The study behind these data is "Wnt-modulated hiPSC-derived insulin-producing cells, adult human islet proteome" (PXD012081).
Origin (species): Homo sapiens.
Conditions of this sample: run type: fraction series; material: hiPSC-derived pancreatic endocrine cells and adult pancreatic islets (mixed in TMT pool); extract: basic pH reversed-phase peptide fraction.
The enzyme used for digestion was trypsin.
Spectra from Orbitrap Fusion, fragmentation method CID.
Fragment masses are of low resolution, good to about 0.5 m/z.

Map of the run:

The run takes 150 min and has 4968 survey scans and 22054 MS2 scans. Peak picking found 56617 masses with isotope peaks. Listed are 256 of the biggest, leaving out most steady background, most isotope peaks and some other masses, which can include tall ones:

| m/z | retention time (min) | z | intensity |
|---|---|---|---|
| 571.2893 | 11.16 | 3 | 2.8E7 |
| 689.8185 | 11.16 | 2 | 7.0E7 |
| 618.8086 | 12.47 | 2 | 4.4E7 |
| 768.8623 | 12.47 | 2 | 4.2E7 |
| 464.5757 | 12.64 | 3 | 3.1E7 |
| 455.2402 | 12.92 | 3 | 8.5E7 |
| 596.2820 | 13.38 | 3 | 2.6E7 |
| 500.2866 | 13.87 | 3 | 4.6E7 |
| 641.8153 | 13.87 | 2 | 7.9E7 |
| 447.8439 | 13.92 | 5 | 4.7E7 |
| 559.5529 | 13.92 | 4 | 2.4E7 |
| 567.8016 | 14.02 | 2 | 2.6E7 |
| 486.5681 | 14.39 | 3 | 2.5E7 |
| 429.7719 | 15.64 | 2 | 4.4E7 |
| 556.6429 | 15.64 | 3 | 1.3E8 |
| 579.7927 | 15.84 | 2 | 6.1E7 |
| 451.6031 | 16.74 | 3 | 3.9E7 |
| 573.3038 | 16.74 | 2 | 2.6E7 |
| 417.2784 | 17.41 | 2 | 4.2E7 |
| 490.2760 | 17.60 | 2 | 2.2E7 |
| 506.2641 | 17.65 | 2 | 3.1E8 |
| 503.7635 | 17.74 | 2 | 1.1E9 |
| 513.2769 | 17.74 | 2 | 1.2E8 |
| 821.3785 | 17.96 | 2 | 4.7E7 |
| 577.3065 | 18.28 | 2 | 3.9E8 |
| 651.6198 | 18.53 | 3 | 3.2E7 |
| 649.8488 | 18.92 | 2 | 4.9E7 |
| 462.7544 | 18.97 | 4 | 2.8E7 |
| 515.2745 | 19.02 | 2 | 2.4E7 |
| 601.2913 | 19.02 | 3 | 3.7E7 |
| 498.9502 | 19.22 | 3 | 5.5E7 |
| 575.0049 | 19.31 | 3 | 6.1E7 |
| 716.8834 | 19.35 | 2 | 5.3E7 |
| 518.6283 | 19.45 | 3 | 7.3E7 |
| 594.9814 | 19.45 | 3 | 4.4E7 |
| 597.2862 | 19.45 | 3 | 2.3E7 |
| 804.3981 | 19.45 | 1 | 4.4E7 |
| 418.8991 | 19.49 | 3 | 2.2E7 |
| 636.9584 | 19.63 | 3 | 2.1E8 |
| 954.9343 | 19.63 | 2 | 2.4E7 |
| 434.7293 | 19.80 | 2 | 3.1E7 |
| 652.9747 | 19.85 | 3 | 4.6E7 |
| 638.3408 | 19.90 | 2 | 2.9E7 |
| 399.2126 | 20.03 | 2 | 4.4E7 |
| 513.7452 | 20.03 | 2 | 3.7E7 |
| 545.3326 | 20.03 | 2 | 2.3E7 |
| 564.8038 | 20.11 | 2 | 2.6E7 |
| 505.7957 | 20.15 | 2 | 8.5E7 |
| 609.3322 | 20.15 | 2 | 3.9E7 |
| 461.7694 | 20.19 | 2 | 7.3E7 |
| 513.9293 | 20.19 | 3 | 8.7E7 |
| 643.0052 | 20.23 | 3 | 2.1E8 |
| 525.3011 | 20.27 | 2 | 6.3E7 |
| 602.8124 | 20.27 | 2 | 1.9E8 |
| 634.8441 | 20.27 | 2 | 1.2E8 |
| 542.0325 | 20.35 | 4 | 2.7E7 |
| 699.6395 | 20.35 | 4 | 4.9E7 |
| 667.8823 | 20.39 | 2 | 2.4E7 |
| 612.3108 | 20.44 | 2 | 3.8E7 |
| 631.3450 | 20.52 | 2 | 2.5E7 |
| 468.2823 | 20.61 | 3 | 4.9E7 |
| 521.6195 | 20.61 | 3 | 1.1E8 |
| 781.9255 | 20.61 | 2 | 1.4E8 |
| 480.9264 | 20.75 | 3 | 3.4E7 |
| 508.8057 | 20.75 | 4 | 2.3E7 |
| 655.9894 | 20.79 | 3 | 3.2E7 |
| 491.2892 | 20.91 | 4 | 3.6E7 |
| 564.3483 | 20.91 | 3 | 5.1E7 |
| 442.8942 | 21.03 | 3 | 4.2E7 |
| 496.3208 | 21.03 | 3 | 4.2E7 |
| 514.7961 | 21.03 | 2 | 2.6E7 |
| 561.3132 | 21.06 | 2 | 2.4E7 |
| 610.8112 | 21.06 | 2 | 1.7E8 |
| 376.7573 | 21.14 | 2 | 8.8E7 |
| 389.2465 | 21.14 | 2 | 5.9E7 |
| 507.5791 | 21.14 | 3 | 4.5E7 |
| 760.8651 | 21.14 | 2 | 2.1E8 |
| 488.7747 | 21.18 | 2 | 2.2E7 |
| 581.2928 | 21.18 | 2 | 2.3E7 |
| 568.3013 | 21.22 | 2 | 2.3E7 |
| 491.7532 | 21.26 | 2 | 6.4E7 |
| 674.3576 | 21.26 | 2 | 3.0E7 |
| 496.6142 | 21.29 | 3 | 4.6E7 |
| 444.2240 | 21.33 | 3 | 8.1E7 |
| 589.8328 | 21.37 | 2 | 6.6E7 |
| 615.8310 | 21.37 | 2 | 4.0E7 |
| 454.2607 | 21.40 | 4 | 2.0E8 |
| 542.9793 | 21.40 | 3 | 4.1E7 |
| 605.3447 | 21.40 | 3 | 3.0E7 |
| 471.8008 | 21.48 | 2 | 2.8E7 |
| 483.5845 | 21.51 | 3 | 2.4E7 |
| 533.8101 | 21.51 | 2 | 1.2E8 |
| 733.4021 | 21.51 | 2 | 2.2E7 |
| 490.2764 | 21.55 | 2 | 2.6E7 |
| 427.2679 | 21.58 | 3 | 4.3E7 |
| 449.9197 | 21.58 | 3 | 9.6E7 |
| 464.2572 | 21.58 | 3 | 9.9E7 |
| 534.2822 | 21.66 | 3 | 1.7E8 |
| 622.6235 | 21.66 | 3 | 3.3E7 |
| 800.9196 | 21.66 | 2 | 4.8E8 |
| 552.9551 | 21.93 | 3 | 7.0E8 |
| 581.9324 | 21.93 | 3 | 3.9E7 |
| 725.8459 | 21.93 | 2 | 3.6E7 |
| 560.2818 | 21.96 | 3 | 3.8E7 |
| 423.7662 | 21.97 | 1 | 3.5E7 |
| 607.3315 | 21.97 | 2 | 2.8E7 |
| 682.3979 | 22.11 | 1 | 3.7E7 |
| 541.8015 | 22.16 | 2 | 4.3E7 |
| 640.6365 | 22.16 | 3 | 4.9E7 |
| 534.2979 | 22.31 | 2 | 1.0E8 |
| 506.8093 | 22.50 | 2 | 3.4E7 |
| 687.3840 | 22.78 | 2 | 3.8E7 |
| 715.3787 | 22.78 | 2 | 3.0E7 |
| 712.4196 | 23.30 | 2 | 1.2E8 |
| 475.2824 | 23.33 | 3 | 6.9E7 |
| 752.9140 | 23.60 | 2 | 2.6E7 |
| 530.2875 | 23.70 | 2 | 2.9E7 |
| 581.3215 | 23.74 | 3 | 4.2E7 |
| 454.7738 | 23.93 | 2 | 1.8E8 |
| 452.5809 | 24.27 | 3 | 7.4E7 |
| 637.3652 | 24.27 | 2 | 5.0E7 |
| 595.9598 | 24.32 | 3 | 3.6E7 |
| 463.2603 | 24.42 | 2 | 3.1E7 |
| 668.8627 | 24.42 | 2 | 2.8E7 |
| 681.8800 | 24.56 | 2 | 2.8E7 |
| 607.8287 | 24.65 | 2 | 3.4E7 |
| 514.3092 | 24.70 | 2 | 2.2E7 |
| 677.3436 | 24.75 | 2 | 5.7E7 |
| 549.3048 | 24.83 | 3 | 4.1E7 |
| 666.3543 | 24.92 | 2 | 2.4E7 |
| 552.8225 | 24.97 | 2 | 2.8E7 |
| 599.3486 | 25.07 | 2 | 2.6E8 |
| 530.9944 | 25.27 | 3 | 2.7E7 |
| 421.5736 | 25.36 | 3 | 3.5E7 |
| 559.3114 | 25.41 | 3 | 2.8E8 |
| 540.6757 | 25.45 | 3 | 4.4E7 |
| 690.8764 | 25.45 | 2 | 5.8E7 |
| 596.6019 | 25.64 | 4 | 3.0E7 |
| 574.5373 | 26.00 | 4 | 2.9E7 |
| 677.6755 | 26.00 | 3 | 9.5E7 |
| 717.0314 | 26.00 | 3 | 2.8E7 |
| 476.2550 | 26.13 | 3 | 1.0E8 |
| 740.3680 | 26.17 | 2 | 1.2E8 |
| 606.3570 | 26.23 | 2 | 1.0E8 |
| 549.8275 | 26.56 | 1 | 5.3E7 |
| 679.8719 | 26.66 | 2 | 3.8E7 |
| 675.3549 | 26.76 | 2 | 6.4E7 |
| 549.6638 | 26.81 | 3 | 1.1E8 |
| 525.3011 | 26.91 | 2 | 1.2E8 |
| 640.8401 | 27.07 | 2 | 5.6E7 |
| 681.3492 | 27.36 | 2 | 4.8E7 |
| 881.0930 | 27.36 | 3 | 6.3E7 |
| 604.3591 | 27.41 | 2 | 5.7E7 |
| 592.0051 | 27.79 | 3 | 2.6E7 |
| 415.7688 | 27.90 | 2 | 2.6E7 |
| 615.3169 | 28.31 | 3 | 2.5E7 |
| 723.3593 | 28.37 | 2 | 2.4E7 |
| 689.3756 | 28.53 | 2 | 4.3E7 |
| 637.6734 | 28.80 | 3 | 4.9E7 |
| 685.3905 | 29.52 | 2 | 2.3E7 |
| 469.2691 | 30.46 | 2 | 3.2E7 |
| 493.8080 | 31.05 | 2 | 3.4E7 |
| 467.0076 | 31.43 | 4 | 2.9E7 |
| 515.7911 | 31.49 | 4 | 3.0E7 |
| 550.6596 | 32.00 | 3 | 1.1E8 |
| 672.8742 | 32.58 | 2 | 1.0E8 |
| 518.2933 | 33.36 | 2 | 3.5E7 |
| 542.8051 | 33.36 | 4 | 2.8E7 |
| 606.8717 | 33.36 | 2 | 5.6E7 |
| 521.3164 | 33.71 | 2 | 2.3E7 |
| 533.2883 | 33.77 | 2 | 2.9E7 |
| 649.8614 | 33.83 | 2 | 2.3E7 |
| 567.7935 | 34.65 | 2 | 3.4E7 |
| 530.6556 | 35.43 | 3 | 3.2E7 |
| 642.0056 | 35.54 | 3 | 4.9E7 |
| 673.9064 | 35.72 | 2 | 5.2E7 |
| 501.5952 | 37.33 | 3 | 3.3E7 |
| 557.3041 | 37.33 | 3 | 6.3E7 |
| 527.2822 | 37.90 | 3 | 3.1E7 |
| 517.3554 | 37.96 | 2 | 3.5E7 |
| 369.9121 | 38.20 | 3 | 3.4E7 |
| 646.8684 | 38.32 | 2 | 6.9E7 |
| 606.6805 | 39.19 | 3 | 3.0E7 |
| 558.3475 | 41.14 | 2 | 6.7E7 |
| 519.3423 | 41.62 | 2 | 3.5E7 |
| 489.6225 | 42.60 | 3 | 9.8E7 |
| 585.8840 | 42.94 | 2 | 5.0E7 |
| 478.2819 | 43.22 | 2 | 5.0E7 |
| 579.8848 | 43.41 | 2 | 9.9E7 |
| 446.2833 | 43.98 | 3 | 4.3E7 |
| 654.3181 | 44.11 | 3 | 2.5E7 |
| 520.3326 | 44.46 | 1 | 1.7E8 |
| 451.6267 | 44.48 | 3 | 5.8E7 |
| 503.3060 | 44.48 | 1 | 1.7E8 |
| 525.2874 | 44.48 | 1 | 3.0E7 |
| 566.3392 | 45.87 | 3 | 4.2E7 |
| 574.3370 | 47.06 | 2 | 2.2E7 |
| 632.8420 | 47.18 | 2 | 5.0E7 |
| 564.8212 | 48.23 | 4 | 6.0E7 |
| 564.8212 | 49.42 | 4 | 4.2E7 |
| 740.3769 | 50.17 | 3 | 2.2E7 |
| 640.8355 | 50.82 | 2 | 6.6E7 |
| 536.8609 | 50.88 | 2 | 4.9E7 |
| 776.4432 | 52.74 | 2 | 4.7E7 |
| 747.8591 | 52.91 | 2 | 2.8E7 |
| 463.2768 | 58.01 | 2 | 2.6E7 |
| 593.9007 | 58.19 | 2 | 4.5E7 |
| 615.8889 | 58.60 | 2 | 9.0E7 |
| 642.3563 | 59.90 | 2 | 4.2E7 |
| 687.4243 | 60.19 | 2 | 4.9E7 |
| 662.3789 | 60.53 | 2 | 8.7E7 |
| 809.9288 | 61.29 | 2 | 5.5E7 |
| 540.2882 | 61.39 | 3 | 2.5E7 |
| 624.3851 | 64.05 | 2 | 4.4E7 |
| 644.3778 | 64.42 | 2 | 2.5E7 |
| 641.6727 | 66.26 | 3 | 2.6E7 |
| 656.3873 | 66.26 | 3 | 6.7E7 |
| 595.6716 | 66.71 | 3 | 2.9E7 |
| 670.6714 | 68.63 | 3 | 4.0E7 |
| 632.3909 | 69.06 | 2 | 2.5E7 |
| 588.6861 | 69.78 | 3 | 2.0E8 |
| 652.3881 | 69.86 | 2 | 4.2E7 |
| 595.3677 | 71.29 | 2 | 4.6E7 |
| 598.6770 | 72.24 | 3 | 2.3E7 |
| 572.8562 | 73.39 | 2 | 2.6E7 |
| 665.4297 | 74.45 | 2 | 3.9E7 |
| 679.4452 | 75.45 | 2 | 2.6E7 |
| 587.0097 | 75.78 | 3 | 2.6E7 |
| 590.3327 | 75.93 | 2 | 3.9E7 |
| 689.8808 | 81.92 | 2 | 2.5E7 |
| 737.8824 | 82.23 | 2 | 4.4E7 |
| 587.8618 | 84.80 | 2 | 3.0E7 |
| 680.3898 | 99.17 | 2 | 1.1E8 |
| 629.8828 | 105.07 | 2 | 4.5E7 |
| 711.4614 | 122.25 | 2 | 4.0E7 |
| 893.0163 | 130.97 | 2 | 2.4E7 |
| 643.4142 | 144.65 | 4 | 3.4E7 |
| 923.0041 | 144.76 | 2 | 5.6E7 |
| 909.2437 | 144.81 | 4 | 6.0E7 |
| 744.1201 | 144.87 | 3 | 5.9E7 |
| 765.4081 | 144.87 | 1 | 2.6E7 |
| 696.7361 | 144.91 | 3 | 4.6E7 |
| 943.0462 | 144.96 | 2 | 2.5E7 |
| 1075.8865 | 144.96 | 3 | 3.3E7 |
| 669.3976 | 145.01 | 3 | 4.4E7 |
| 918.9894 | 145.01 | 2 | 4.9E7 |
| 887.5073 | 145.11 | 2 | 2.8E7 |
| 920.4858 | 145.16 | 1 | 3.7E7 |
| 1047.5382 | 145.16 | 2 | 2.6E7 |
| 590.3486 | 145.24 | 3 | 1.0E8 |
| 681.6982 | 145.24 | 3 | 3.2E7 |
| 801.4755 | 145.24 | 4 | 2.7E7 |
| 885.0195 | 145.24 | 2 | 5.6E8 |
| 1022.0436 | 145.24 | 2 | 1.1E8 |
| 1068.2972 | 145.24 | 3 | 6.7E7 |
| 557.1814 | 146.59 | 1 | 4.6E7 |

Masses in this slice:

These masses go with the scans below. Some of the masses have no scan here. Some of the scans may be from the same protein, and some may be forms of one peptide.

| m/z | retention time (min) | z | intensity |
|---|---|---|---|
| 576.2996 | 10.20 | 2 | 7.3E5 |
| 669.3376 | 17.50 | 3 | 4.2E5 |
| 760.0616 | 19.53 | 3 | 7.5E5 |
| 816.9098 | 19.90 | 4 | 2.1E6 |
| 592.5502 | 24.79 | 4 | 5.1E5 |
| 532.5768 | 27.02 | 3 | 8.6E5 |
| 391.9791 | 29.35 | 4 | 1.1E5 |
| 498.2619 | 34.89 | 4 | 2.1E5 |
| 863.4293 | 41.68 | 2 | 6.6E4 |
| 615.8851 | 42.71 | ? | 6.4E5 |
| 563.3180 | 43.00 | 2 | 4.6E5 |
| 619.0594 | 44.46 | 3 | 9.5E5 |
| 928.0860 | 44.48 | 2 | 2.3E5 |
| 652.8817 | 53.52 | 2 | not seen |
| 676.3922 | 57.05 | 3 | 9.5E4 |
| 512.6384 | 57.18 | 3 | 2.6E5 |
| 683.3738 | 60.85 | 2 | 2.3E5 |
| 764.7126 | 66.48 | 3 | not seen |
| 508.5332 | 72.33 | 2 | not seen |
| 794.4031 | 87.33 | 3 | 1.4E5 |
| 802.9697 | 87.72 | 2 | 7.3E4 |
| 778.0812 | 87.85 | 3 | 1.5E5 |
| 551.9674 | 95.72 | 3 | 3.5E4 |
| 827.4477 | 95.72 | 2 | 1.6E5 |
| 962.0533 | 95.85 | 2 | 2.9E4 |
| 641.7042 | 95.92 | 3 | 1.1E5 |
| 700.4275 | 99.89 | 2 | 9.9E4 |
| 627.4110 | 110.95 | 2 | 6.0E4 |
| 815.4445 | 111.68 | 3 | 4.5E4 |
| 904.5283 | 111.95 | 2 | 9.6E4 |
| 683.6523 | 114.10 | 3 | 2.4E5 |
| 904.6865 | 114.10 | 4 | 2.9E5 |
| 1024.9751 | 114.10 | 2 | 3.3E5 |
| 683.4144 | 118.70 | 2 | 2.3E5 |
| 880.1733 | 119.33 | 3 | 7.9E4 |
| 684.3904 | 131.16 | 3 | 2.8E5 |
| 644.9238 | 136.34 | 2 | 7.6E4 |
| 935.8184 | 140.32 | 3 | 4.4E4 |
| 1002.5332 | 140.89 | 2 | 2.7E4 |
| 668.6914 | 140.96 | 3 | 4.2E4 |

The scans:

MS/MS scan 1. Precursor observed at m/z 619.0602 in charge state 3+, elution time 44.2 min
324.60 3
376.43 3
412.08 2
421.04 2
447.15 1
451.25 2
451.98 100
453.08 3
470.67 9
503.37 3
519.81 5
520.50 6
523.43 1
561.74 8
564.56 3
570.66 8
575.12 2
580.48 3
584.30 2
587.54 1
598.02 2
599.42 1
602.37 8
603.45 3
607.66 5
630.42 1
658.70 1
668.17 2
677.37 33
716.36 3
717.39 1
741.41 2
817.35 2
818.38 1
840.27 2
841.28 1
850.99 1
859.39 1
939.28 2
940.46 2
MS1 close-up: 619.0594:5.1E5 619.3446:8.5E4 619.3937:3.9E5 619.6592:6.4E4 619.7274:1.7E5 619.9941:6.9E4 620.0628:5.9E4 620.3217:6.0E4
Peaks accounted for:
  716.36 y4
  520.50 y6^2+
  717.39 y4 iso1
Proposed peptide: [TMT6plex]-QK[TMT6plex]TWHIK[TMT6plex]AR
ID confidence: 0.90
Source protein: Centrosomal protein of 295 kDa (CEP295, Q9C0D2)

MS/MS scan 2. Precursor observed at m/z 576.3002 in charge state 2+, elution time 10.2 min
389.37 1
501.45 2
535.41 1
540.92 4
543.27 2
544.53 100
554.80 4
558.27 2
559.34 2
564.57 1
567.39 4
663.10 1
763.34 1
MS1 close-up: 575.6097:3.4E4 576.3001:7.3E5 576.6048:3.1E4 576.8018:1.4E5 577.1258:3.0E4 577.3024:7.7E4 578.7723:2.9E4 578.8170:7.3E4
Peaks accounted for:
  763.34 b4
  501.45 y4-NH3
  567.39 p-H2O^2+
Proposed peptide: [TMT6plex]-EQM[Oxidation]ETIR
ID confidence: 0.60
Runners-up: something else, probability 0.40
Source protein: Probable ATP-dependent RNA helicase DDX41 (DDX41, Q9UJV9), if the peptide is right

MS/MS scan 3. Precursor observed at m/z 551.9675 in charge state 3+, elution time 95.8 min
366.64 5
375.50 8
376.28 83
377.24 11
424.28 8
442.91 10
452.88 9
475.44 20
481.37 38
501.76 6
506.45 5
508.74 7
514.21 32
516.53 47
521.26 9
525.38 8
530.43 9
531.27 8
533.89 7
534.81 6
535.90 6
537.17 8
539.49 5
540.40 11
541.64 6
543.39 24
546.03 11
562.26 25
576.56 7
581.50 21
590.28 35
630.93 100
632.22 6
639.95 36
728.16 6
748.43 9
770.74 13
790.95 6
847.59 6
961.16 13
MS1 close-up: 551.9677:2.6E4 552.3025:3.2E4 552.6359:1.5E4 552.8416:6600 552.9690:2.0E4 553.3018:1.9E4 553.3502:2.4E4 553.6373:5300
Peaks accounted for:
  376.28 y1
  475.44 y2
  562.26 y3
  847.59 b5
  424.28 b5^2+
  452.88 b6^2+
  481.37 b7^2+
  590.28 b9^2+
  639.95 b10^2+
  366.64 y5-H2O^2+
  581.50 b9-H2O^2+
  630.93 b10-H2O^2+
  546.03 p-H2O^3+
  377.24 y1 iso1
Proposed peptide: [TMT6plex]-C[Carbamidomethyl]ALC[Carbamidomethyl]IGGMSVK[TMT6plex]
ID confidence: 0.99
Source protein: Probable ATP-dependent RNA helicase DDX41 (DDX41, Q9UJV9)

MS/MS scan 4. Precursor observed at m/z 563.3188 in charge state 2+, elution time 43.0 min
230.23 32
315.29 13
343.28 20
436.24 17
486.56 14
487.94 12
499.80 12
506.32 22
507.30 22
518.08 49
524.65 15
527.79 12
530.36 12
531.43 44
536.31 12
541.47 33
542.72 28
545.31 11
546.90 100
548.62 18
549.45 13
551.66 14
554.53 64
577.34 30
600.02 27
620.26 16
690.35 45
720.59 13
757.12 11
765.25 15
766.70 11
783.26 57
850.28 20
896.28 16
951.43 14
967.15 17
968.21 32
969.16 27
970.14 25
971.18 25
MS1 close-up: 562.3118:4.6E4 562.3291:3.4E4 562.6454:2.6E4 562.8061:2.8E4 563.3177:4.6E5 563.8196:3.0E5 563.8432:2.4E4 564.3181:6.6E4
Peaks accounted for:
  436.24 y3
  620.26 y5
  783.26 y6
  343.28 b1
  506.32 b2
  577.34 b3
  690.35 b4
  850.28 b5
  951.43 b6
  765.25 y6-H2O
  315.29 a1
  554.53 p-H2O^2+
Proposed peptide: [TMT6plex]-LYALC[Carbamidomethyl]TR
ID confidence: 0.99
Source protein: Metal transporter CNNM4 (CNNM4, Q6P4Q7)

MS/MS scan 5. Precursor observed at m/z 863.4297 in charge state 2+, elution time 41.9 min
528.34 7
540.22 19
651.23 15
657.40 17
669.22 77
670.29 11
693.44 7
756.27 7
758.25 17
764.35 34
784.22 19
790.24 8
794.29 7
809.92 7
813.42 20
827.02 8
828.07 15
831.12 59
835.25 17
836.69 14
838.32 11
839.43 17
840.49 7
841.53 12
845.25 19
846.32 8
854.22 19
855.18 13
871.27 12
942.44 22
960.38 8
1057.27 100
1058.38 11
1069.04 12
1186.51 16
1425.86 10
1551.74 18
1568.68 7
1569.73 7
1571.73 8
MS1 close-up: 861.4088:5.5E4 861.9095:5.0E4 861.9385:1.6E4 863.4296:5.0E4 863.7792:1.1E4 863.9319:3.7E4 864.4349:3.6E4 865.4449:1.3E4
Peaks accounted for: nothing assigned
Proposed peptide: unassigned

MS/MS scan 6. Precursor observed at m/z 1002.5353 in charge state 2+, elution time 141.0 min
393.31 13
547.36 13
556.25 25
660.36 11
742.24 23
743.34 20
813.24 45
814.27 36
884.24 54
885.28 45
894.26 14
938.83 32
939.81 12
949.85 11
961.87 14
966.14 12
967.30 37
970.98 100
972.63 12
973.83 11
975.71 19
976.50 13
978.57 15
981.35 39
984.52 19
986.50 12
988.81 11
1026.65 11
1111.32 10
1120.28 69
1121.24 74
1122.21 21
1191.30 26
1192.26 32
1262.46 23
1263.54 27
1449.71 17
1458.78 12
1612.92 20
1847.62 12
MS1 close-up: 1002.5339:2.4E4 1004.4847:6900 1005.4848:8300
Peaks accounted for:
  547.36 y3
  660.36 y4
  894.26 y6
  1120.28 y8
  1191.30 y9
  1262.46 y10
  393.31 b1
  556.25 b2
  742.24 b3
  813.24 b4
  884.24 b5
  981.35 b6
Proposed peptide: [TMT6plex]-YYWAAPEAYLGNK[TMT6plex]
ID confidence: 0.99
Source protein: Laminin subunit alpha-1 (LAMA1, P25391)

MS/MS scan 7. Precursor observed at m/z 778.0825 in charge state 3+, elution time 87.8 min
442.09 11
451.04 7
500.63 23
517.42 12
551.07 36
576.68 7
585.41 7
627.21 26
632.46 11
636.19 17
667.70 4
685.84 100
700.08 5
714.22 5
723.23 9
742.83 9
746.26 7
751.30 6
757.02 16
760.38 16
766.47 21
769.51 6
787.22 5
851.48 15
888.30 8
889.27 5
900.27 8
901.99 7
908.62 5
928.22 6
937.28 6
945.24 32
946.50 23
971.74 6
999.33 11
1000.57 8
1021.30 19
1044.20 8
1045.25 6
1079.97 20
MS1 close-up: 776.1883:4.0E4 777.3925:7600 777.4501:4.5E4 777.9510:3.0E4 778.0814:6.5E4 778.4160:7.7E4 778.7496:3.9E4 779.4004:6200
Peaks accounted for:
  760.38 y7
  888.30 y8
  945.24 y9
  1044.20 y10
  700.08 b5
  787.22 b6
  900.27 b7
  999.33 b8
  551.07 b9^2+
  723.23 b13^2+
  1079.97 b20^2+
  442.09 y4-H2O
  685.84 b12-H2O^2+ or b12-NH3^2+
  889.27 y8 iso1
  1045.25 y10 iso1
Proposed peptide: [TMT6plex]-QEAAASLVTSTVGQQN[Deamidated]GSVVR
ID confidence: 0.95
Source protein: Host cell factor 1 (HCFC1, P51610)

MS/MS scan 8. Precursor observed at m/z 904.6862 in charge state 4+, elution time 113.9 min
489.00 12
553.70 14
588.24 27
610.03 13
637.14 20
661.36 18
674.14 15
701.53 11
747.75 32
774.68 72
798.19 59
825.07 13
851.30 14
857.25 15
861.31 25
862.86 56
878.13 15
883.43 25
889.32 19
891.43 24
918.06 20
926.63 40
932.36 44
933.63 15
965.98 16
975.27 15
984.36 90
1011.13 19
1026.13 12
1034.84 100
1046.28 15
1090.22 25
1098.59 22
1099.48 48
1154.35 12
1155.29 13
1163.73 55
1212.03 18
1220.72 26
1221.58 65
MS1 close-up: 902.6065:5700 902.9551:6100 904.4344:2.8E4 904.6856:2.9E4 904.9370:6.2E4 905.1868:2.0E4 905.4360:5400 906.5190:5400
Peaks accounted for: nothing assigned
Proposed peptide: no reliable match

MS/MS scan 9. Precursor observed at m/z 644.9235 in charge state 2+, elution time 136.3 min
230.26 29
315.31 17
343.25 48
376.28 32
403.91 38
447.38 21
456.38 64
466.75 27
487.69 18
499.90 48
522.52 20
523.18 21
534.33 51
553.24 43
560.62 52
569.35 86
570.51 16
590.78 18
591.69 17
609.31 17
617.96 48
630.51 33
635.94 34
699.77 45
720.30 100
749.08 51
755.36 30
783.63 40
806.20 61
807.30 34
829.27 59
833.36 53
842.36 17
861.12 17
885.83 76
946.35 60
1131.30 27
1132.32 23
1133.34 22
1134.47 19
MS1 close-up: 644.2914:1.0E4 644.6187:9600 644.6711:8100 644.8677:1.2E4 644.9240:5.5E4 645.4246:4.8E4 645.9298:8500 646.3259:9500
Peaks accounted for:
  376.28 y1
  447.38 y2
  534.33 y3
  720.30 y4
  833.36 y5
  946.35 y6
  343.25 b1
  456.38 b2
  569.35 b3
  755.36 b4
  842.36 b5
  315.31 a1
  635.94 p-H2O^2+
  570.51 b3 iso1
Proposed peptide: [TMT6plex]-LLLWSAK[TMT6plex]
ID confidence: 0.99
Source protein: Laminin subunit alpha-1 (LAMA1, P25391)

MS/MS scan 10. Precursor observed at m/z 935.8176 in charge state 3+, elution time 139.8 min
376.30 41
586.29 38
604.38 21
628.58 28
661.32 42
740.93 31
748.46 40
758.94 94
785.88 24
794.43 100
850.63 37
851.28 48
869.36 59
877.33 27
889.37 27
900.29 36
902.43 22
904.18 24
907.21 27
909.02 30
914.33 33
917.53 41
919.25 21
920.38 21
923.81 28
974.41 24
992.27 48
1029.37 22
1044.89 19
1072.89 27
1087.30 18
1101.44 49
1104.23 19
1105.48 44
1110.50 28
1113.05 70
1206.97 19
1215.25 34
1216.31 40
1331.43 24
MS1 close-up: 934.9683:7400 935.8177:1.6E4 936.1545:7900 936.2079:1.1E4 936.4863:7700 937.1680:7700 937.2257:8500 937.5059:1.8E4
Peaks accounted for: nothing assigned
Proposed peptide: not identified

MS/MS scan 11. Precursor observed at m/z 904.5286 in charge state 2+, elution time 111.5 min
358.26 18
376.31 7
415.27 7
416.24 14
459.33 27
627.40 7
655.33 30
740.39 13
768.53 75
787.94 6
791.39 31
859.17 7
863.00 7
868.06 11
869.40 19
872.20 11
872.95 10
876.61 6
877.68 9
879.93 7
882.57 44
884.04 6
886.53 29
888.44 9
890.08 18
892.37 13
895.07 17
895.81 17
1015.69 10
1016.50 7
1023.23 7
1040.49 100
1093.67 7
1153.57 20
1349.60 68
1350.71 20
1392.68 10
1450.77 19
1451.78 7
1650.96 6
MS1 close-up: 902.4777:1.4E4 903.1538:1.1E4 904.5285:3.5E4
Peaks accounted for:
  416.24 y3
  1040.49 y9
  1153.57 y10
  1349.60 y12
  1450.77 y13
  358.26 b1
  459.33 b2
  655.33 b4
  768.53 b5
  1392.68 b11
  627.40 a4
  740.39 a5
  1350.71 y12 iso1
  1451.78 y13 iso1
Proposed peptide: [TMT6plex]-QTPVLPPTITDQIR
ID confidence: 0.90
Source protein: General transcription factor IIH subunit 4 (GTF2H4, Q92759)

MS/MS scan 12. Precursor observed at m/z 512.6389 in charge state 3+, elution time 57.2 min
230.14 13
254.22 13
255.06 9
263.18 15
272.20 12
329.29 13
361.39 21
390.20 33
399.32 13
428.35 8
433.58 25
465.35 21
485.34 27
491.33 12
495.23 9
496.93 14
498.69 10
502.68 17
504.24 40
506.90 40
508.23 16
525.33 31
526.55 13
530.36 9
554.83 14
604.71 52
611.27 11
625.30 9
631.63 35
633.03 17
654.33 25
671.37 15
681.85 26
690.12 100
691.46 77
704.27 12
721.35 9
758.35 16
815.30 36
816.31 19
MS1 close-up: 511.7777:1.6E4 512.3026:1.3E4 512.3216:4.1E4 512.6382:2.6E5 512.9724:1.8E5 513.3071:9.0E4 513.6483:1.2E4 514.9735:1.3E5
Peaks accounted for:
  272.20 y2
  525.33 y4
  263.18 y4^2+
  721.35 y6
  361.39 y6^2+
  390.20 y7^2+
  604.71 y11^2+
  329.29 b1
  485.34 b3
  671.37 b4
  758.35 b5
  815.30 b6
  633.03 b10^2+
  681.85 b11^2+
  508.23 y4-NH3
  399.32 b6-H2O^2+
  428.35 b2 or y3
  554.83 y10^2+ or b9^2+
  816.31 b6 iso1
Proposed peptide: [TMT6plex]-VVGWSGPVPRPR
ID confidence: 0.99
Source protein: Host cell factor 1 (HCFC1, P51610)

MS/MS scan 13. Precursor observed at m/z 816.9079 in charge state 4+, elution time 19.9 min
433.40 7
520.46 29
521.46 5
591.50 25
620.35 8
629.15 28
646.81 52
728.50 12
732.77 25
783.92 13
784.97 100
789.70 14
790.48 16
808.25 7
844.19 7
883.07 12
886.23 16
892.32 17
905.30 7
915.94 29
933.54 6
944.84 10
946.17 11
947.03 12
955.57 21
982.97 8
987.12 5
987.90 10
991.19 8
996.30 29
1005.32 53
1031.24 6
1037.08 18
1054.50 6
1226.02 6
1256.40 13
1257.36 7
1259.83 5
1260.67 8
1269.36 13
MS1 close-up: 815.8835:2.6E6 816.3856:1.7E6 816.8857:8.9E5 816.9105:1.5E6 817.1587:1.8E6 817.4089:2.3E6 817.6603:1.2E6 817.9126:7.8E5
Peaks accounted for:
  433.40 y2
  520.46 y3
  591.50 y4
  728.50 y5
  629.15 y10^2+
  844.19 y14^2+
  646.81 b8^2+
  732.77 b10^2+
  905.30 b13^2+
  1005.32 b15^2+
  1226.02 b19^2+
  1269.36 b20^2+
  1054.50 y8-H2O
  996.30 b15-H2O^2+
  915.94 b22^3+ or y22-H2O^3+
  955.57 b14^2+ or y23^3+
  987.90 y17^2+ or y24-H2O^3+
  521.46 y3 iso1
Proposed peptide: [TMT6plex]-GNTESK[TMT6plex]TDGDDTETVPSEQSHASGK[TMT6plex]
ID confidence: 0.90
Source protein: Ribosome quality control complex subunit TCF25 (TCF25, Q9BQ70)

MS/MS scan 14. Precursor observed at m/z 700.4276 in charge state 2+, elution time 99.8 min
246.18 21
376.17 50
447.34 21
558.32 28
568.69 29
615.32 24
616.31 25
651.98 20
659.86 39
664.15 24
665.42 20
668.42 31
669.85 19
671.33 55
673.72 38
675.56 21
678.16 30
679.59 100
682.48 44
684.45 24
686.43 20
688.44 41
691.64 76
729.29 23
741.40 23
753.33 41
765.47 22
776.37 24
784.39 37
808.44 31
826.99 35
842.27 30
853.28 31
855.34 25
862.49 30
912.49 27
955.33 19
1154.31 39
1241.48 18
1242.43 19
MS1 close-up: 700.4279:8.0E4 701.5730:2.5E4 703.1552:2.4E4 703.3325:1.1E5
Peaks accounted for:
  246.18 y2
  616.31 y6
  729.29 y7
  842.27 y8
  955.33 y9
  558.32 b3
  671.33 b4
  784.39 b5
  855.34 b6
  912.49 b7
  691.64 p-H2O^2+
Proposed peptide: [TMT6plex]-NTLLIAGLQ[Deamidated]AR
ID confidence: 0.98
Source protein: Dolichyl-diphosphooligosaccharide--protein glycosyltransferase 48 kDa subunit (DDOST, P39656)

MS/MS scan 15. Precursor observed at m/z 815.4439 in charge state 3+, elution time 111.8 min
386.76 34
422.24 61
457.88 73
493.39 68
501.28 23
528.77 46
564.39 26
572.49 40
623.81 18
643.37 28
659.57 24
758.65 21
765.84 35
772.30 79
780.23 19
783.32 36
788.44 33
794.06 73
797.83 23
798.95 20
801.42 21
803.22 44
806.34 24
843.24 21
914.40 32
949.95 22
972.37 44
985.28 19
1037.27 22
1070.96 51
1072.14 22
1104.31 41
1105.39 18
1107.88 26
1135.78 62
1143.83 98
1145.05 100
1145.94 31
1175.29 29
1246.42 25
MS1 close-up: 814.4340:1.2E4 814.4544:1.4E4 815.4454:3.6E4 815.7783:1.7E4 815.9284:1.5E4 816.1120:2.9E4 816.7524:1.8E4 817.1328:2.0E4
Peaks accounted for:
  1104.31 y8
  1246.42 y10
  623.81 y10^2+
  659.57 y11^2+
  765.84 y14^2+
  801.42 y15^2+
  972.37 y19^2+
  1037.27 y20^2+
  501.28 b3
  643.37 b5
  772.30 b6
  843.24 b7
  914.40 b8
  985.28 b9
  564.39 b11^2+
  949.95 b18^2+
  1070.96 b20^2+
  1135.78 b21^2+
  1105.39 y8 iso1
Proposed peptide: [TMT6plex]-AAEAAEAAAAAAAAGSGK[TMT6plex]LEER
ID confidence: 0.99
Source protein: Zinc finger TRAF-type-containing protein 1 (ZFTRAF1, P0DTL6)

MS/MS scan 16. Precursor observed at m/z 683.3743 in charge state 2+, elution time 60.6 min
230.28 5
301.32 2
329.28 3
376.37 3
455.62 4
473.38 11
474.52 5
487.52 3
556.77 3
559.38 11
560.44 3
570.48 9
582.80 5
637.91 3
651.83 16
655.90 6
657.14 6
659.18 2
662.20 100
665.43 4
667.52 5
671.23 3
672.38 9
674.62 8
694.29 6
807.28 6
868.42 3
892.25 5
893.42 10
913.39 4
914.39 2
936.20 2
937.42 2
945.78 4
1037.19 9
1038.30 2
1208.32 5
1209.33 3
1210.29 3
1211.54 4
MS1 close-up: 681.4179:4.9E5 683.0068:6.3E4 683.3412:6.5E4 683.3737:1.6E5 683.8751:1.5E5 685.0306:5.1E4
Peaks accounted for:
  694.29 y5
  807.28 y6
  1037.19 y8
  329.28 b1
  559.38 b3
  672.38 b4
  868.42 b6
  301.32 a1
  674.62 p-H2O^2+
  560.44 b3 iso1
  1038.30 y8 iso1
Proposed peptide: [TMT6plex]-VTEIPVC[Carbamidomethyl]YR
ID confidence: 0.99
Source protein: Leucine-rich repeat and calponin homology domain-containing protein 2 (LRCH2, Q5VUJ6)

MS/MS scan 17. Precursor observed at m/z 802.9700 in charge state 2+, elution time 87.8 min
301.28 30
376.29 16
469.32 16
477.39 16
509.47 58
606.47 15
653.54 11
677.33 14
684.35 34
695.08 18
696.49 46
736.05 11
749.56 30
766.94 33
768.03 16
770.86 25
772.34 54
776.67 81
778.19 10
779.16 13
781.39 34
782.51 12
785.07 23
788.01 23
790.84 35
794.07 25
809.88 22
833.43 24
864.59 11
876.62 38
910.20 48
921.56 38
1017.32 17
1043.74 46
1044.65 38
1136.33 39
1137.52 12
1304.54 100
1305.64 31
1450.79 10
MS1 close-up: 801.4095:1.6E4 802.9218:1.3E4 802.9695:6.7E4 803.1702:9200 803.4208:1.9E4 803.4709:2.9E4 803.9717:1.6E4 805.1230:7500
Peaks accounted for:
  684.35 y7
  910.20 y9
  1136.33 y11
  1304.54 y13
  301.28 b1
  469.32 b3
  695.08 b5
  921.56 b7
  677.33 b5-H2O
  794.07 p-H2O^2+
  1137.52 y11 iso1
  1305.64 y13 iso1
Proposed peptide: [TMT6plex]-APAPELLPANVAGR
ID confidence: 0.90
Source protein: tRNA-splicing endonuclease subunit Sen54 (TSEN54, Q7Z6J9)

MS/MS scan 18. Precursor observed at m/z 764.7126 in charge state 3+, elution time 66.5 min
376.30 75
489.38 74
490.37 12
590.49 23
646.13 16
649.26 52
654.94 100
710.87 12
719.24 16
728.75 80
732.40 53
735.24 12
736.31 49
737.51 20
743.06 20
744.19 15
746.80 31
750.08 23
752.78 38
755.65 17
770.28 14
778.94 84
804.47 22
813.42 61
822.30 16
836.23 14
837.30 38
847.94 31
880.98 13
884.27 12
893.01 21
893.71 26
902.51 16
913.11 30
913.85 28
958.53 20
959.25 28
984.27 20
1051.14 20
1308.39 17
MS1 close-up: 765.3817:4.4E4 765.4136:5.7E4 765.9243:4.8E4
Peaks accounted for:
  376.30 y1
  489.38 y2
  649.26 y3
  736.31 y4
  837.30 y5
  984.27 y6
  735.24 b5
  836.23 b6
  590.49 b9^2+
  1308.39 b10
  654.94 b10^2+
  778.94 b12^2+
  822.30 b13^2+
  902.51 b14^2+
  959.25 b15^2+
  813.42 b13-H2O^2+
  719.24 y4-NH3 or b11-H2O^2+
  728.75 y10^2+ or b11^2+
  490.37 y2 iso1
  737.51 y4 iso1
Proposed peptide: [TMT6plex]-VGSDM[Oxidation]TSQQEFTSC[Carbamidomethyl]LK[TMT6plex]
ID confidence: 0.99
Source protein: Peroxisomal biogenesis factor 19 (PEX19, P40855)

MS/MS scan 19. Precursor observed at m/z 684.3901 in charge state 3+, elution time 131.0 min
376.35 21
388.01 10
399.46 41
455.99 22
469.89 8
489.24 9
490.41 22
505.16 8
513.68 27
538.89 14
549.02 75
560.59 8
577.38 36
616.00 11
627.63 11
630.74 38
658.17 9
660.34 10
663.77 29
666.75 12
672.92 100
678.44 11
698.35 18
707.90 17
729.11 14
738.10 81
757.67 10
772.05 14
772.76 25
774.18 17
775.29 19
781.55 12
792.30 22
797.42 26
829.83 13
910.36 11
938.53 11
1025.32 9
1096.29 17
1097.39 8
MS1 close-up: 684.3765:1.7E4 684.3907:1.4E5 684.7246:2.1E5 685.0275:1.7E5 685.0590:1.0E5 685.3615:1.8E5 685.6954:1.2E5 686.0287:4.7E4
Peaks accounted for:
  376.35 y1
  490.41 y2
  577.38 y3
  792.30 y5
  698.35 b5
  797.42 b6
  399.46 b6^2+
  910.36 b7
  455.99 b7^2+
  549.02 b9^2+
  630.74 b10^2+
  738.10 b12^2+
  781.55 b13^2+
  660.34 y4-H2O
  775.29 y5-NH3
  513.68 y7^2+ or b8^2+
Proposed peptide: [TMT6plex]-QGVLAVIDAYNTSNK[TMT6plex]
ID confidence: 0.99
Source protein: Laminin subunit alpha-1 (LAMA1, P25391)

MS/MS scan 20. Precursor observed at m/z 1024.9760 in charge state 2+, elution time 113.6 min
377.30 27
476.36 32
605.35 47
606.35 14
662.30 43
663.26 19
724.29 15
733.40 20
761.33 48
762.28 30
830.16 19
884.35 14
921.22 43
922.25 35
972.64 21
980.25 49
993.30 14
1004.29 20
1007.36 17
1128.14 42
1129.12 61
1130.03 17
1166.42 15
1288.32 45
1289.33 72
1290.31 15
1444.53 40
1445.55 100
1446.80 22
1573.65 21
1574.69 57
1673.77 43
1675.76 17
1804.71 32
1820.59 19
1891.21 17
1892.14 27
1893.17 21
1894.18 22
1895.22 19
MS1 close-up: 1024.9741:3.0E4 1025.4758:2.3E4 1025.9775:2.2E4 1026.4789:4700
Peaks accounted for:
  724.29 y6
  884.35 y7
  1128.14 y9
  1288.32 y10
  1444.53 y12
  1573.65 y13
  377.30 b1
  476.36 b2
  605.35 b3
  662.30 b4
  761.33 b5
  921.22 b6
  733.40 a5
  606.35 b3 iso1
  663.26 b4 iso1
  762.28 b5 iso1
Proposed peptide: [TMT6plex]-FVEGVC[Carbamidomethyl]PFC[Carbamidomethyl]GYEEAR
ID confidence: 0.99
Source protein: Methionine--tRNA ligase, cytoplasmic (MARS1, P56192)

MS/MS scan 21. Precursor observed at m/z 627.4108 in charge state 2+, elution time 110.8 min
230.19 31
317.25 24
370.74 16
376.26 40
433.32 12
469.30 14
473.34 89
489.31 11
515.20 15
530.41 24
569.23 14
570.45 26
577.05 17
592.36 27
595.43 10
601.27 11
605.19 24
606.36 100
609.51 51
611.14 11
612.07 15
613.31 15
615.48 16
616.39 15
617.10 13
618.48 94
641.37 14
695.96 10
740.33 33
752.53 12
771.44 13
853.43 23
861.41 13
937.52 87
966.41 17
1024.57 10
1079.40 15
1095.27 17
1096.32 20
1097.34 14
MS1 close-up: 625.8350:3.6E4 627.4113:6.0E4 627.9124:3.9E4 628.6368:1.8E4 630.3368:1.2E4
Peaks accounted for:
  613.31 y5
  937.52 y8
  469.30 y8^2+
  641.37 b4
  740.33 b5
  853.43 b6
  966.41 b7
  618.48 p-H2O^2+
Proposed peptide: [TMT6plex]-SPVQVILLR
ID confidence: 0.99
Source protein: Transmembrane protein 201 (TMEM201, Q5SNT2)

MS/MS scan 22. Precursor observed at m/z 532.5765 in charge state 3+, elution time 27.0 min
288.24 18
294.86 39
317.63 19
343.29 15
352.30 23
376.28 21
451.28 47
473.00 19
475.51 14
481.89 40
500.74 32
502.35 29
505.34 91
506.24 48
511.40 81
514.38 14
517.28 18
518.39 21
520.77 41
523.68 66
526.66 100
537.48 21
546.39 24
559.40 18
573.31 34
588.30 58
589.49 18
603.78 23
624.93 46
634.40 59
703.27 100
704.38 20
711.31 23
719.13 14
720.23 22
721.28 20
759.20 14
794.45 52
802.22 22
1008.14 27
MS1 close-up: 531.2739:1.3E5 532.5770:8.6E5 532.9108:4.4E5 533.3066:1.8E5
Peaks accounted for:
  288.24 y2
  451.28 y3
  588.30 y4
  294.86 y4^2+
  703.27 y5
  352.30 y5^2+
  802.22 y6
  481.89 y7^2+
  546.39 y8^2+
  603.78 y9^2+
  634.40 b3
  794.45 b4
  573.31 b7^2+
  711.31 b9^2+
  343.29 y5-H2O^2+
  537.48 y8-H2O^2+
  526.66 p-H2O^3+
  589.49 y4 iso1
  704.38 y5 iso1
Proposed peptide: [TMT6plex]-C[Carbamidomethyl]DEC[Carbamidomethyl]VDHYLR
ID confidence: 0.99
Source protein: Rho GTPase-activating protein 5 (ARHGAP5, Q13017)

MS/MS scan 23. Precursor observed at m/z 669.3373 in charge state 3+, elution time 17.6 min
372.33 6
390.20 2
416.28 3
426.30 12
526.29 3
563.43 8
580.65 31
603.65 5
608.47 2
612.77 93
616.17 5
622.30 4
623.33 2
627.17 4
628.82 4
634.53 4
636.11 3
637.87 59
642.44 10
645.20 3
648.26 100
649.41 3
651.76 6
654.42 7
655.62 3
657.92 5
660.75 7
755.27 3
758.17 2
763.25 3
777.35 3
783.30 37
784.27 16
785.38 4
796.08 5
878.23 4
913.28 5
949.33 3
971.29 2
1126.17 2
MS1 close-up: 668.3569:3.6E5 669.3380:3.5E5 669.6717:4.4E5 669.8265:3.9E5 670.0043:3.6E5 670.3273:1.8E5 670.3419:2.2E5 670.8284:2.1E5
Peaks accounted for:
  416.28 y3
  616.17 y5
  763.25 y6
  612.77 y10^2+
  372.33 b2
  526.29 b4
  654.42 b5
  783.30 b6
  622.30 b10^2+
  796.08 b13^2+
  563.43 y15-H2O^3+ or y9^2+
  655.62 b5 iso1
  784.27 b6 iso1
Proposed peptide: [TMT6plex]-AAPGQEPPEHM[Oxidation]AELQR
ID confidence: 0.99
Source protein: Sulfhydryl oxidase 1 (QSOX1, O00391)

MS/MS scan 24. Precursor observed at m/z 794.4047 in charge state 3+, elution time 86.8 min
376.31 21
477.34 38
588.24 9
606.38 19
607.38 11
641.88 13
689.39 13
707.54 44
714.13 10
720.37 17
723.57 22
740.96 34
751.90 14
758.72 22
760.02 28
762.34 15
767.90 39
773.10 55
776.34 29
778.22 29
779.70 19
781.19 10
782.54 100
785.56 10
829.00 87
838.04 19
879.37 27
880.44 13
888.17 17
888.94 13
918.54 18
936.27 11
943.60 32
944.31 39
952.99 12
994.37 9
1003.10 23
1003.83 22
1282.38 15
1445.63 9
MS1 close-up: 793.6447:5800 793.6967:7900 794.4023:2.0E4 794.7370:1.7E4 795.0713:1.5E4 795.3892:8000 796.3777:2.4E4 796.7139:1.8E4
Peaks accounted for:
  376.31 y1
  477.34 y2
  606.38 y3
  707.54 y4
  778.22 y5
  888.17 y14^2+
  720.37 b4
  641.88 b9^2+
  1445.63 b10
  723.57 b10^2+
  838.04 b13^2+
  952.99 b15^2+
  1003.83 b16^2+
  689.39 y4-H2O
  918.54 y7-H2O
  829.00 b13-H2O^2+
  944.31 b15-H2O^2+
  994.37 b16-H2O^2+
Proposed peptide: [TMT6plex]-TLYLC[Carbamidomethyl]GTDEYGTATETK[TMT6plex]
ID confidence: 0.99
Source protein: Methionine--tRNA ligase, cytoplasmic (MARS1, P56192)

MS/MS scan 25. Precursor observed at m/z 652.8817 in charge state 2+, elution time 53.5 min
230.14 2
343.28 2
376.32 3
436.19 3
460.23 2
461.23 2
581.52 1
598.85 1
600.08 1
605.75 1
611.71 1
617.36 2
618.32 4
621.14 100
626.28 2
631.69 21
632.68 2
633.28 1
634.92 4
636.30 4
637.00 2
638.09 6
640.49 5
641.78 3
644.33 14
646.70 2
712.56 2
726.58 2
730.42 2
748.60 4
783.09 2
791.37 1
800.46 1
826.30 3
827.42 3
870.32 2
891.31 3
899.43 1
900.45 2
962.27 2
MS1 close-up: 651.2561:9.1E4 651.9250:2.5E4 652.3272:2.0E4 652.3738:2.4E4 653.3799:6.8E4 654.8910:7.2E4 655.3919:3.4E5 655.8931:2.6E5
Peaks accounted for:
  891.31 y8
Proposed peptide: [TMT6plex]-IATANM[Oxidation]LGIR
ID confidence: 0.65
Runners-up: something else, probability 0.35
Source protein: Large ribosomal subunit protein uL16m (MRPL16, Q9NX20), if the peptide is right

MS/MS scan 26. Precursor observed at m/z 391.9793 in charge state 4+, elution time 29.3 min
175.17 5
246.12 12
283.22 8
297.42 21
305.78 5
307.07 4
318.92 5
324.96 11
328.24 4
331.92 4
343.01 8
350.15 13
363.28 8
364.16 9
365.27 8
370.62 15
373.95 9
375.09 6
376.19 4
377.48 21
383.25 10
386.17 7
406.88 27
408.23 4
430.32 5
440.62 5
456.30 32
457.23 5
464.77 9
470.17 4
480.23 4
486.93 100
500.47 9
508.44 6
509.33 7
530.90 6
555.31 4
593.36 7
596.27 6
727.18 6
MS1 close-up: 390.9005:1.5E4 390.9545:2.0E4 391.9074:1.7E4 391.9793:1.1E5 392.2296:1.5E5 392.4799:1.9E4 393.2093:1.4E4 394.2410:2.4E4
Peaks accounted for:
  175.17 y1
  246.12 y2
  350.15 y6^2+
  406.88 y7^2+
  486.93 y8^2+
  324.96 y8^3+
  555.31 y9^2+
  370.62 y9^3+
  456.30 b2
  593.36 b3
  297.42 b3^2+
  377.48 b4^2+
  457.23 b2 iso1
Proposed peptide: [TMT6plex]-ILHC[Carbamidomethyl]LARPEAR
ID confidence: 0.99
Source protein: TELO2-interacting protein 2 (TTI2, Q6NXR4)

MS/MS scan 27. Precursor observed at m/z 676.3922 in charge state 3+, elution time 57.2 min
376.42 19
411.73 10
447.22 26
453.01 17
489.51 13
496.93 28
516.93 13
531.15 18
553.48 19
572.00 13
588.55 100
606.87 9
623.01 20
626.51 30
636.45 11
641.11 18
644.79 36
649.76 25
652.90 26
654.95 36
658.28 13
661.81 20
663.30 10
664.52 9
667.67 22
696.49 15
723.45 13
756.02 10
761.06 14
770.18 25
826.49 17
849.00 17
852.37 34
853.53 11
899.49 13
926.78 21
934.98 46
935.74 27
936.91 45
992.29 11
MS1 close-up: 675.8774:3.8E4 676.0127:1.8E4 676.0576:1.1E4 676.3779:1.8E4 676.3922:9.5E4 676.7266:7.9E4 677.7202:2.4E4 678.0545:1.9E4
Peaks accounted for:
  376.42 y1
  489.51 y2
  636.45 y3
  723.45 y4
  852.37 y5
  626.51 y9^2+
  849.00 y11^2+
  453.01 b4^2+
  531.15 b6^2+
  588.55 b7^2+
  652.90 b8^2+
  696.49 b9^2+
  770.18 b10^2+
  826.49 b11^2+
  761.06 b10-H2O^2+
  853.53 y5 iso1
Proposed peptide: [TMT6plex]-TSK[TMT6plex]EGVDESFIK[TMT6plex]
ID confidence: 0.99
Source protein: HEAT repeat-containing protein 1 (HEATR1, Q9H583)

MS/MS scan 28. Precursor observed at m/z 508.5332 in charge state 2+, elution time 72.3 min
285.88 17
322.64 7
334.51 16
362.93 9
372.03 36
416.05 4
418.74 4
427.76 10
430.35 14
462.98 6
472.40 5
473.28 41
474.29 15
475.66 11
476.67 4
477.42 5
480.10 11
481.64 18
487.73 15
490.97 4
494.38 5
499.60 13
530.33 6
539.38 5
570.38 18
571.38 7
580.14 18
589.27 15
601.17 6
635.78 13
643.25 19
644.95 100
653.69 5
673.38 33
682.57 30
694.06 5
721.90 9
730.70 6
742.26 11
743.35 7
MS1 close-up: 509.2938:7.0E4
Peaks accounted for: nothing assigned
Proposed peptide: unidentified

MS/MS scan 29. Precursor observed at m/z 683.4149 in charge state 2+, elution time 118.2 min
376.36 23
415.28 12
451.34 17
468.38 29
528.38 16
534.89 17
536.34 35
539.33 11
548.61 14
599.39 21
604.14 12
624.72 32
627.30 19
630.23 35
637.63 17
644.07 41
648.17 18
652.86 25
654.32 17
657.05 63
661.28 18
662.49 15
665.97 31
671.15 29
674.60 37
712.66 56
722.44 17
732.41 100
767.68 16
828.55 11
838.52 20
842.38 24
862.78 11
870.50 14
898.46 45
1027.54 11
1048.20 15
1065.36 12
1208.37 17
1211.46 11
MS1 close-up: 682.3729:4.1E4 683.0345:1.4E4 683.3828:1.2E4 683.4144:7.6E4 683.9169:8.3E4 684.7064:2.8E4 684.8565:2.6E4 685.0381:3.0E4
Peaks accounted for:
  468.38 y4
  654.32 y5
  767.68 y6
  838.52 y7
  415.28 b2
  528.38 b3
  599.39 b4
  712.66 b5
  898.46 b6
  451.34 y4-NH3
  674.60 p-H2O^2+
Proposed peptide: [TMT6plex]-ANIALWPPVR
ID confidence: 0.99
Source protein: TRPM8 channel-associated factor 1 (TCAF1, Q9Y4C2)

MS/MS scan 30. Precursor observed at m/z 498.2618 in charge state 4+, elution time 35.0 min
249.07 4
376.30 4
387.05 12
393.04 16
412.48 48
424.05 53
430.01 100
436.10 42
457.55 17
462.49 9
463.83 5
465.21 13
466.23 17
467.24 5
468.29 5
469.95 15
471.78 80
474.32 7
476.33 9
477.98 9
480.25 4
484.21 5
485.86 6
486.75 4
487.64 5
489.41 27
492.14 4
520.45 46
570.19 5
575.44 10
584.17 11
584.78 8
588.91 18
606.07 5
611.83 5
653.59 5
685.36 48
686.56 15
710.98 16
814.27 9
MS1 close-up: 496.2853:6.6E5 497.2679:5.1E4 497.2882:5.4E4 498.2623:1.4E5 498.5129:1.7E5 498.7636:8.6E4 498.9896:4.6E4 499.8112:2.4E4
Peaks accounted for:
  412.48 y4^2+
  469.95 y5^2+
  520.45 y6^2+
  588.91 y7^2+
  393.04 y7^3+
  653.59 y8^2+
  436.10 y8^3+
  710.98 y9^2+
  474.32 y9^3+
  570.19 b3
  685.36 b4
  814.27 b5
  476.33 b6^2+
  584.17 b8^2+
  575.44 b8-H2O^2+
  686.56 b4 iso1
Proposed peptide: [TMT6plex]-NLLDEHTDMC[Carbamidomethyl]K[TMT6plex]R
ID confidence: 0.99
Source protein: Ral GTPase-activating protein subunit alpha-1 (RALGAPA1, Q6GYQ0)

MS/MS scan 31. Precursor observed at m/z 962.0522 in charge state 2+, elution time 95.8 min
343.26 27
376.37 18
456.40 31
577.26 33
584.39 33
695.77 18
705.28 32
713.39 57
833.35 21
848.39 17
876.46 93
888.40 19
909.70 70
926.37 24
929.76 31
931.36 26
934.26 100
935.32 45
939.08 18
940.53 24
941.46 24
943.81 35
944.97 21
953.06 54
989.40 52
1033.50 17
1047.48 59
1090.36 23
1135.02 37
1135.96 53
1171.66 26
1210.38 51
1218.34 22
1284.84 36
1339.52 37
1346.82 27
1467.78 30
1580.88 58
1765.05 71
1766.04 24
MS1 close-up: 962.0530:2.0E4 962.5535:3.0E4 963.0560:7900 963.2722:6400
Peaks accounted for:
  376.37 y1
  577.26 y3
  705.28 y4
  833.35 y5
  934.26 y6
  1047.48 y7
  1210.38 y8
  1339.52 y9
  1467.78 y10
  1580.88 y11
  343.26 b1
  456.40 b2
  584.39 b3
  713.39 b4
  876.46 b5
  989.40 b6
  1090.36 b7
  1218.34 b8
  1346.82 b9
  848.39 a5
  953.06 p-H2O^2+
  935.32 y6 iso1
Proposed peptide: [TMT6plex]-ILQEYITQQSNK[TMT6plex]
ID confidence: 0.99
Source protein: AP-1 complex subunit mu-2 (AP1M2, Q9Y6Q5)

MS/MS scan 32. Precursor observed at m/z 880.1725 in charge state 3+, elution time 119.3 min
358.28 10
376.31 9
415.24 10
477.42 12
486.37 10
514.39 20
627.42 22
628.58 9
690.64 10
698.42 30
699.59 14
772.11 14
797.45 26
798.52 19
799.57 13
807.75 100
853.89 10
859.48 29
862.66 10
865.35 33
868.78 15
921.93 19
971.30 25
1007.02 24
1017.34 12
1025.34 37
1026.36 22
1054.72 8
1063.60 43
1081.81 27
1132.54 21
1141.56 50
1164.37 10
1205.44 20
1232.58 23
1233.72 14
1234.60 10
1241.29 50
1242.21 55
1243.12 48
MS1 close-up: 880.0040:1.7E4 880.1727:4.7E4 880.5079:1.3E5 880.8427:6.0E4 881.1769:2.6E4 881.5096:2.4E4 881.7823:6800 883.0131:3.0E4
Compared with scan 19, the neutral mass is about 587.35 Da heavier. Shared peaks include scan 19's b5, b6 and y1.
Peaks accounted for:
  376.31 y1
  477.42 y2
  690.64 y8^2+
  772.11 y9^2+
  807.75 y10^2+
  865.35 y11^2+
  921.93 y12^2+
  971.30 y13^2+
  1007.02 y14^2+
  1141.56 y17^2+
  415.24 b2
  514.39 b3
  627.42 b4
  698.42 b5
  797.45 b6
  1017.34 b15^2+
  1081.81 b16^2+
  486.37 a3
  358.28 b1 or y1-H2O
  628.58 b4 iso1
  699.59 b5 iso1
Proposed peptide: [TMT6plex]-QGVLAVIDAYNTSNK[TMT6plex]ETK[TMT6plex]
ID confidence: 0.99
Source protein: Laminin subunit alpha-1 (LAMA1, P25391)

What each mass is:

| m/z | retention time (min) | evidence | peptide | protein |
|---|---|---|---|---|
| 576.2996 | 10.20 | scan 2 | [TMT6plex]-EQM[Oxidation]ETIR (uncertain) | DDX41, if the peptide is right |
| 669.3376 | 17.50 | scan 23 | [TMT6plex]-AAPGQEPPEHM[Oxidation]AELQR | QSOX1 |
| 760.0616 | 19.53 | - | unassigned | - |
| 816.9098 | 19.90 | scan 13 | [TMT6plex]-GNTESK[TMT6plex]TDGDDTETVPSEQSHASGK[TMT6plex] | TCF25 |
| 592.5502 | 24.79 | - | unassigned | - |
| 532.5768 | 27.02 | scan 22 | [TMT6plex]-C[Carbamidomethyl]DEC[Carbamidomethyl]VDHYLR | ARHGAP5 |
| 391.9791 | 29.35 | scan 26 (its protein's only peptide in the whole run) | [TMT6plex]-ILHC[Carbamidomethyl]LARPEAR | TTI2 (rests on one peptide) |
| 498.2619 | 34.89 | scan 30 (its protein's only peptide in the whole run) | [TMT6plex]-NLLDEHTDMC[Carbamidomethyl]K[TMT6plex]R | RALGAPA1 (rests on one peptide) |
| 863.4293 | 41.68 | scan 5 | unassigned | - |
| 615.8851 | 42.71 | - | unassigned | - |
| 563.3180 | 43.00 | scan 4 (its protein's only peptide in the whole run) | [TMT6plex]-LYALC[Carbamidomethyl]TR | CNNM4 (rests on one peptide) |
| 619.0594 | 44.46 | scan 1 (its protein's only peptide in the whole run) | [TMT6plex]-QK[TMT6plex]TWHIK[TMT6plex]AR | CEP295 (rests on one peptide) |
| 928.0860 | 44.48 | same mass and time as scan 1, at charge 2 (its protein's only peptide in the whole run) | [TMT6plex]-QK[TMT6plex]TWHIK[TMT6plex]AR | CEP295 (rests on one peptide) |
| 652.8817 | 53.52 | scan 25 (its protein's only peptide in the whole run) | [TMT6plex]-IATANM[Oxidation]LGIR (uncertain) | MRPL16, if the peptide is right (rests on one peptide) |
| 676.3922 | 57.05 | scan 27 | [TMT6plex]-TSK[TMT6plex]EGVDESFIK[TMT6plex] | HEATR1 |
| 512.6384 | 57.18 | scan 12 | [TMT6plex]-VVGWSGPVPRPR | HCFC1 |
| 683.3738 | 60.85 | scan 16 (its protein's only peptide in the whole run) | [TMT6plex]-VTEIPVC[Carbamidomethyl]YR | LRCH2 (rests on one peptide) |
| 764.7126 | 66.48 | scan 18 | [TMT6plex]-VGSDM[Oxidation]TSQQEFTSC[Carbamidomethyl]LK[TMT6plex] | PEX19 |
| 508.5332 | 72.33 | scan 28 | unassigned | - |
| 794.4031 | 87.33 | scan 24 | [TMT6plex]-TLYLC[Carbamidomethyl]GTDEYGTATETK[TMT6plex] | MARS1 |
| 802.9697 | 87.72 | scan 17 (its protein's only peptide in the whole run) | [TMT6plex]-APAPELLPANVAGR | TSEN54 (rests on one peptide) |
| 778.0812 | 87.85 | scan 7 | [TMT6plex]-QEAAASLVTSTVGQQN[Deamidated]GSVVR | HCFC1 |
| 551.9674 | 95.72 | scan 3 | [TMT6plex]-C[Carbamidomethyl]ALC[Carbamidomethyl]IGGMSVK[TMT6plex] | DDX41 |
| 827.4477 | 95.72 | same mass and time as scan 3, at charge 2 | [TMT6plex]-C[Carbamidomethyl]ALC[Carbamidomethyl]IGGMSVK[TMT6plex] | DDX41 |
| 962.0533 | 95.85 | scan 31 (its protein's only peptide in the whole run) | [TMT6plex]-ILQEYITQQSNK[TMT6plex] | AP1M2 (rests on one peptide) |
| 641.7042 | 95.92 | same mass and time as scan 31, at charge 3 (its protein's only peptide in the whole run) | [TMT6plex]-ILQEYITQQSNK[TMT6plex] | AP1M2 (rests on one peptide) |
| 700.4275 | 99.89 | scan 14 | [TMT6plex]-NTLLIAGLQ[Deamidated]AR | DDOST |
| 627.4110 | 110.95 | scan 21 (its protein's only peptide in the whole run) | [TMT6plex]-SPVQVILLR | TMEM201 (rests on one peptide) |
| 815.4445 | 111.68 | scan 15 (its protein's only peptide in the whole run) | [TMT6plex]-AAEAAEAAAAAAAAGSGK[TMT6plex]LEER | ZFTRAF1 (rests on one peptide) |
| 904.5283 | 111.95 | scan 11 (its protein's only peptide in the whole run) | [TMT6plex]-QTPVLPPTITDQIR | GTF2H4 (rests on one peptide) |
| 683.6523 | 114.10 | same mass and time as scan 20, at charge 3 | [TMT6plex]-FVEGVC[Carbamidomethyl]PFC[Carbamidomethyl]GYEEAR | MARS1 |
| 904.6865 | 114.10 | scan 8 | unassigned | - |
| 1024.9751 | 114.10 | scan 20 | [TMT6plex]-FVEGVC[Carbamidomethyl]PFC[Carbamidomethyl]GYEEAR | MARS1 |
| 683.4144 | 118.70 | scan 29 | [TMT6plex]-ANIALWPPVR | TCAF1 |
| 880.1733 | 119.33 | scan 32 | [TMT6plex]-QGVLAVIDAYNTSNK[TMT6plex]ETK[TMT6plex] | LAMA1 |
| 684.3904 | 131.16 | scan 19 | [TMT6plex]-QGVLAVIDAYNTSNK[TMT6plex] | LAMA1 |
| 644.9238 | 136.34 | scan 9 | [TMT6plex]-LLLWSAK[TMT6plex] | LAMA1 |
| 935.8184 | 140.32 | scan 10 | unassigned | - |
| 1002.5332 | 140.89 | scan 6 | [TMT6plex]-YYWAAPEAYLGNK[TMT6plex] | LAMA1 |
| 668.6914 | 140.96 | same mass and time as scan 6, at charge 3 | [TMT6plex]-YYWAAPEAYLGNK[TMT6plex] | LAMA1 |

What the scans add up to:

- Scans 6, 9, 19 and 32: 4 peptides of Laminin subunit alpha-1 (LAMA1, P25391). These scans cover residues 567-579, 1841-1847 and 2398-2415 of its 3075 residues.
- Scans 7 and 12: 2 peptides of Host cell factor 1 (HCFC1, P51610). These scans cover residues 22-33 and 1053-1073 of its 2035 residues.
- Scans 20 and 24: 2 peptides of Methionine--tRNA ligase, cytoplasmic (MARS1, P56192). These scans cover residues 305-321 and 400-414 of its 900 residues.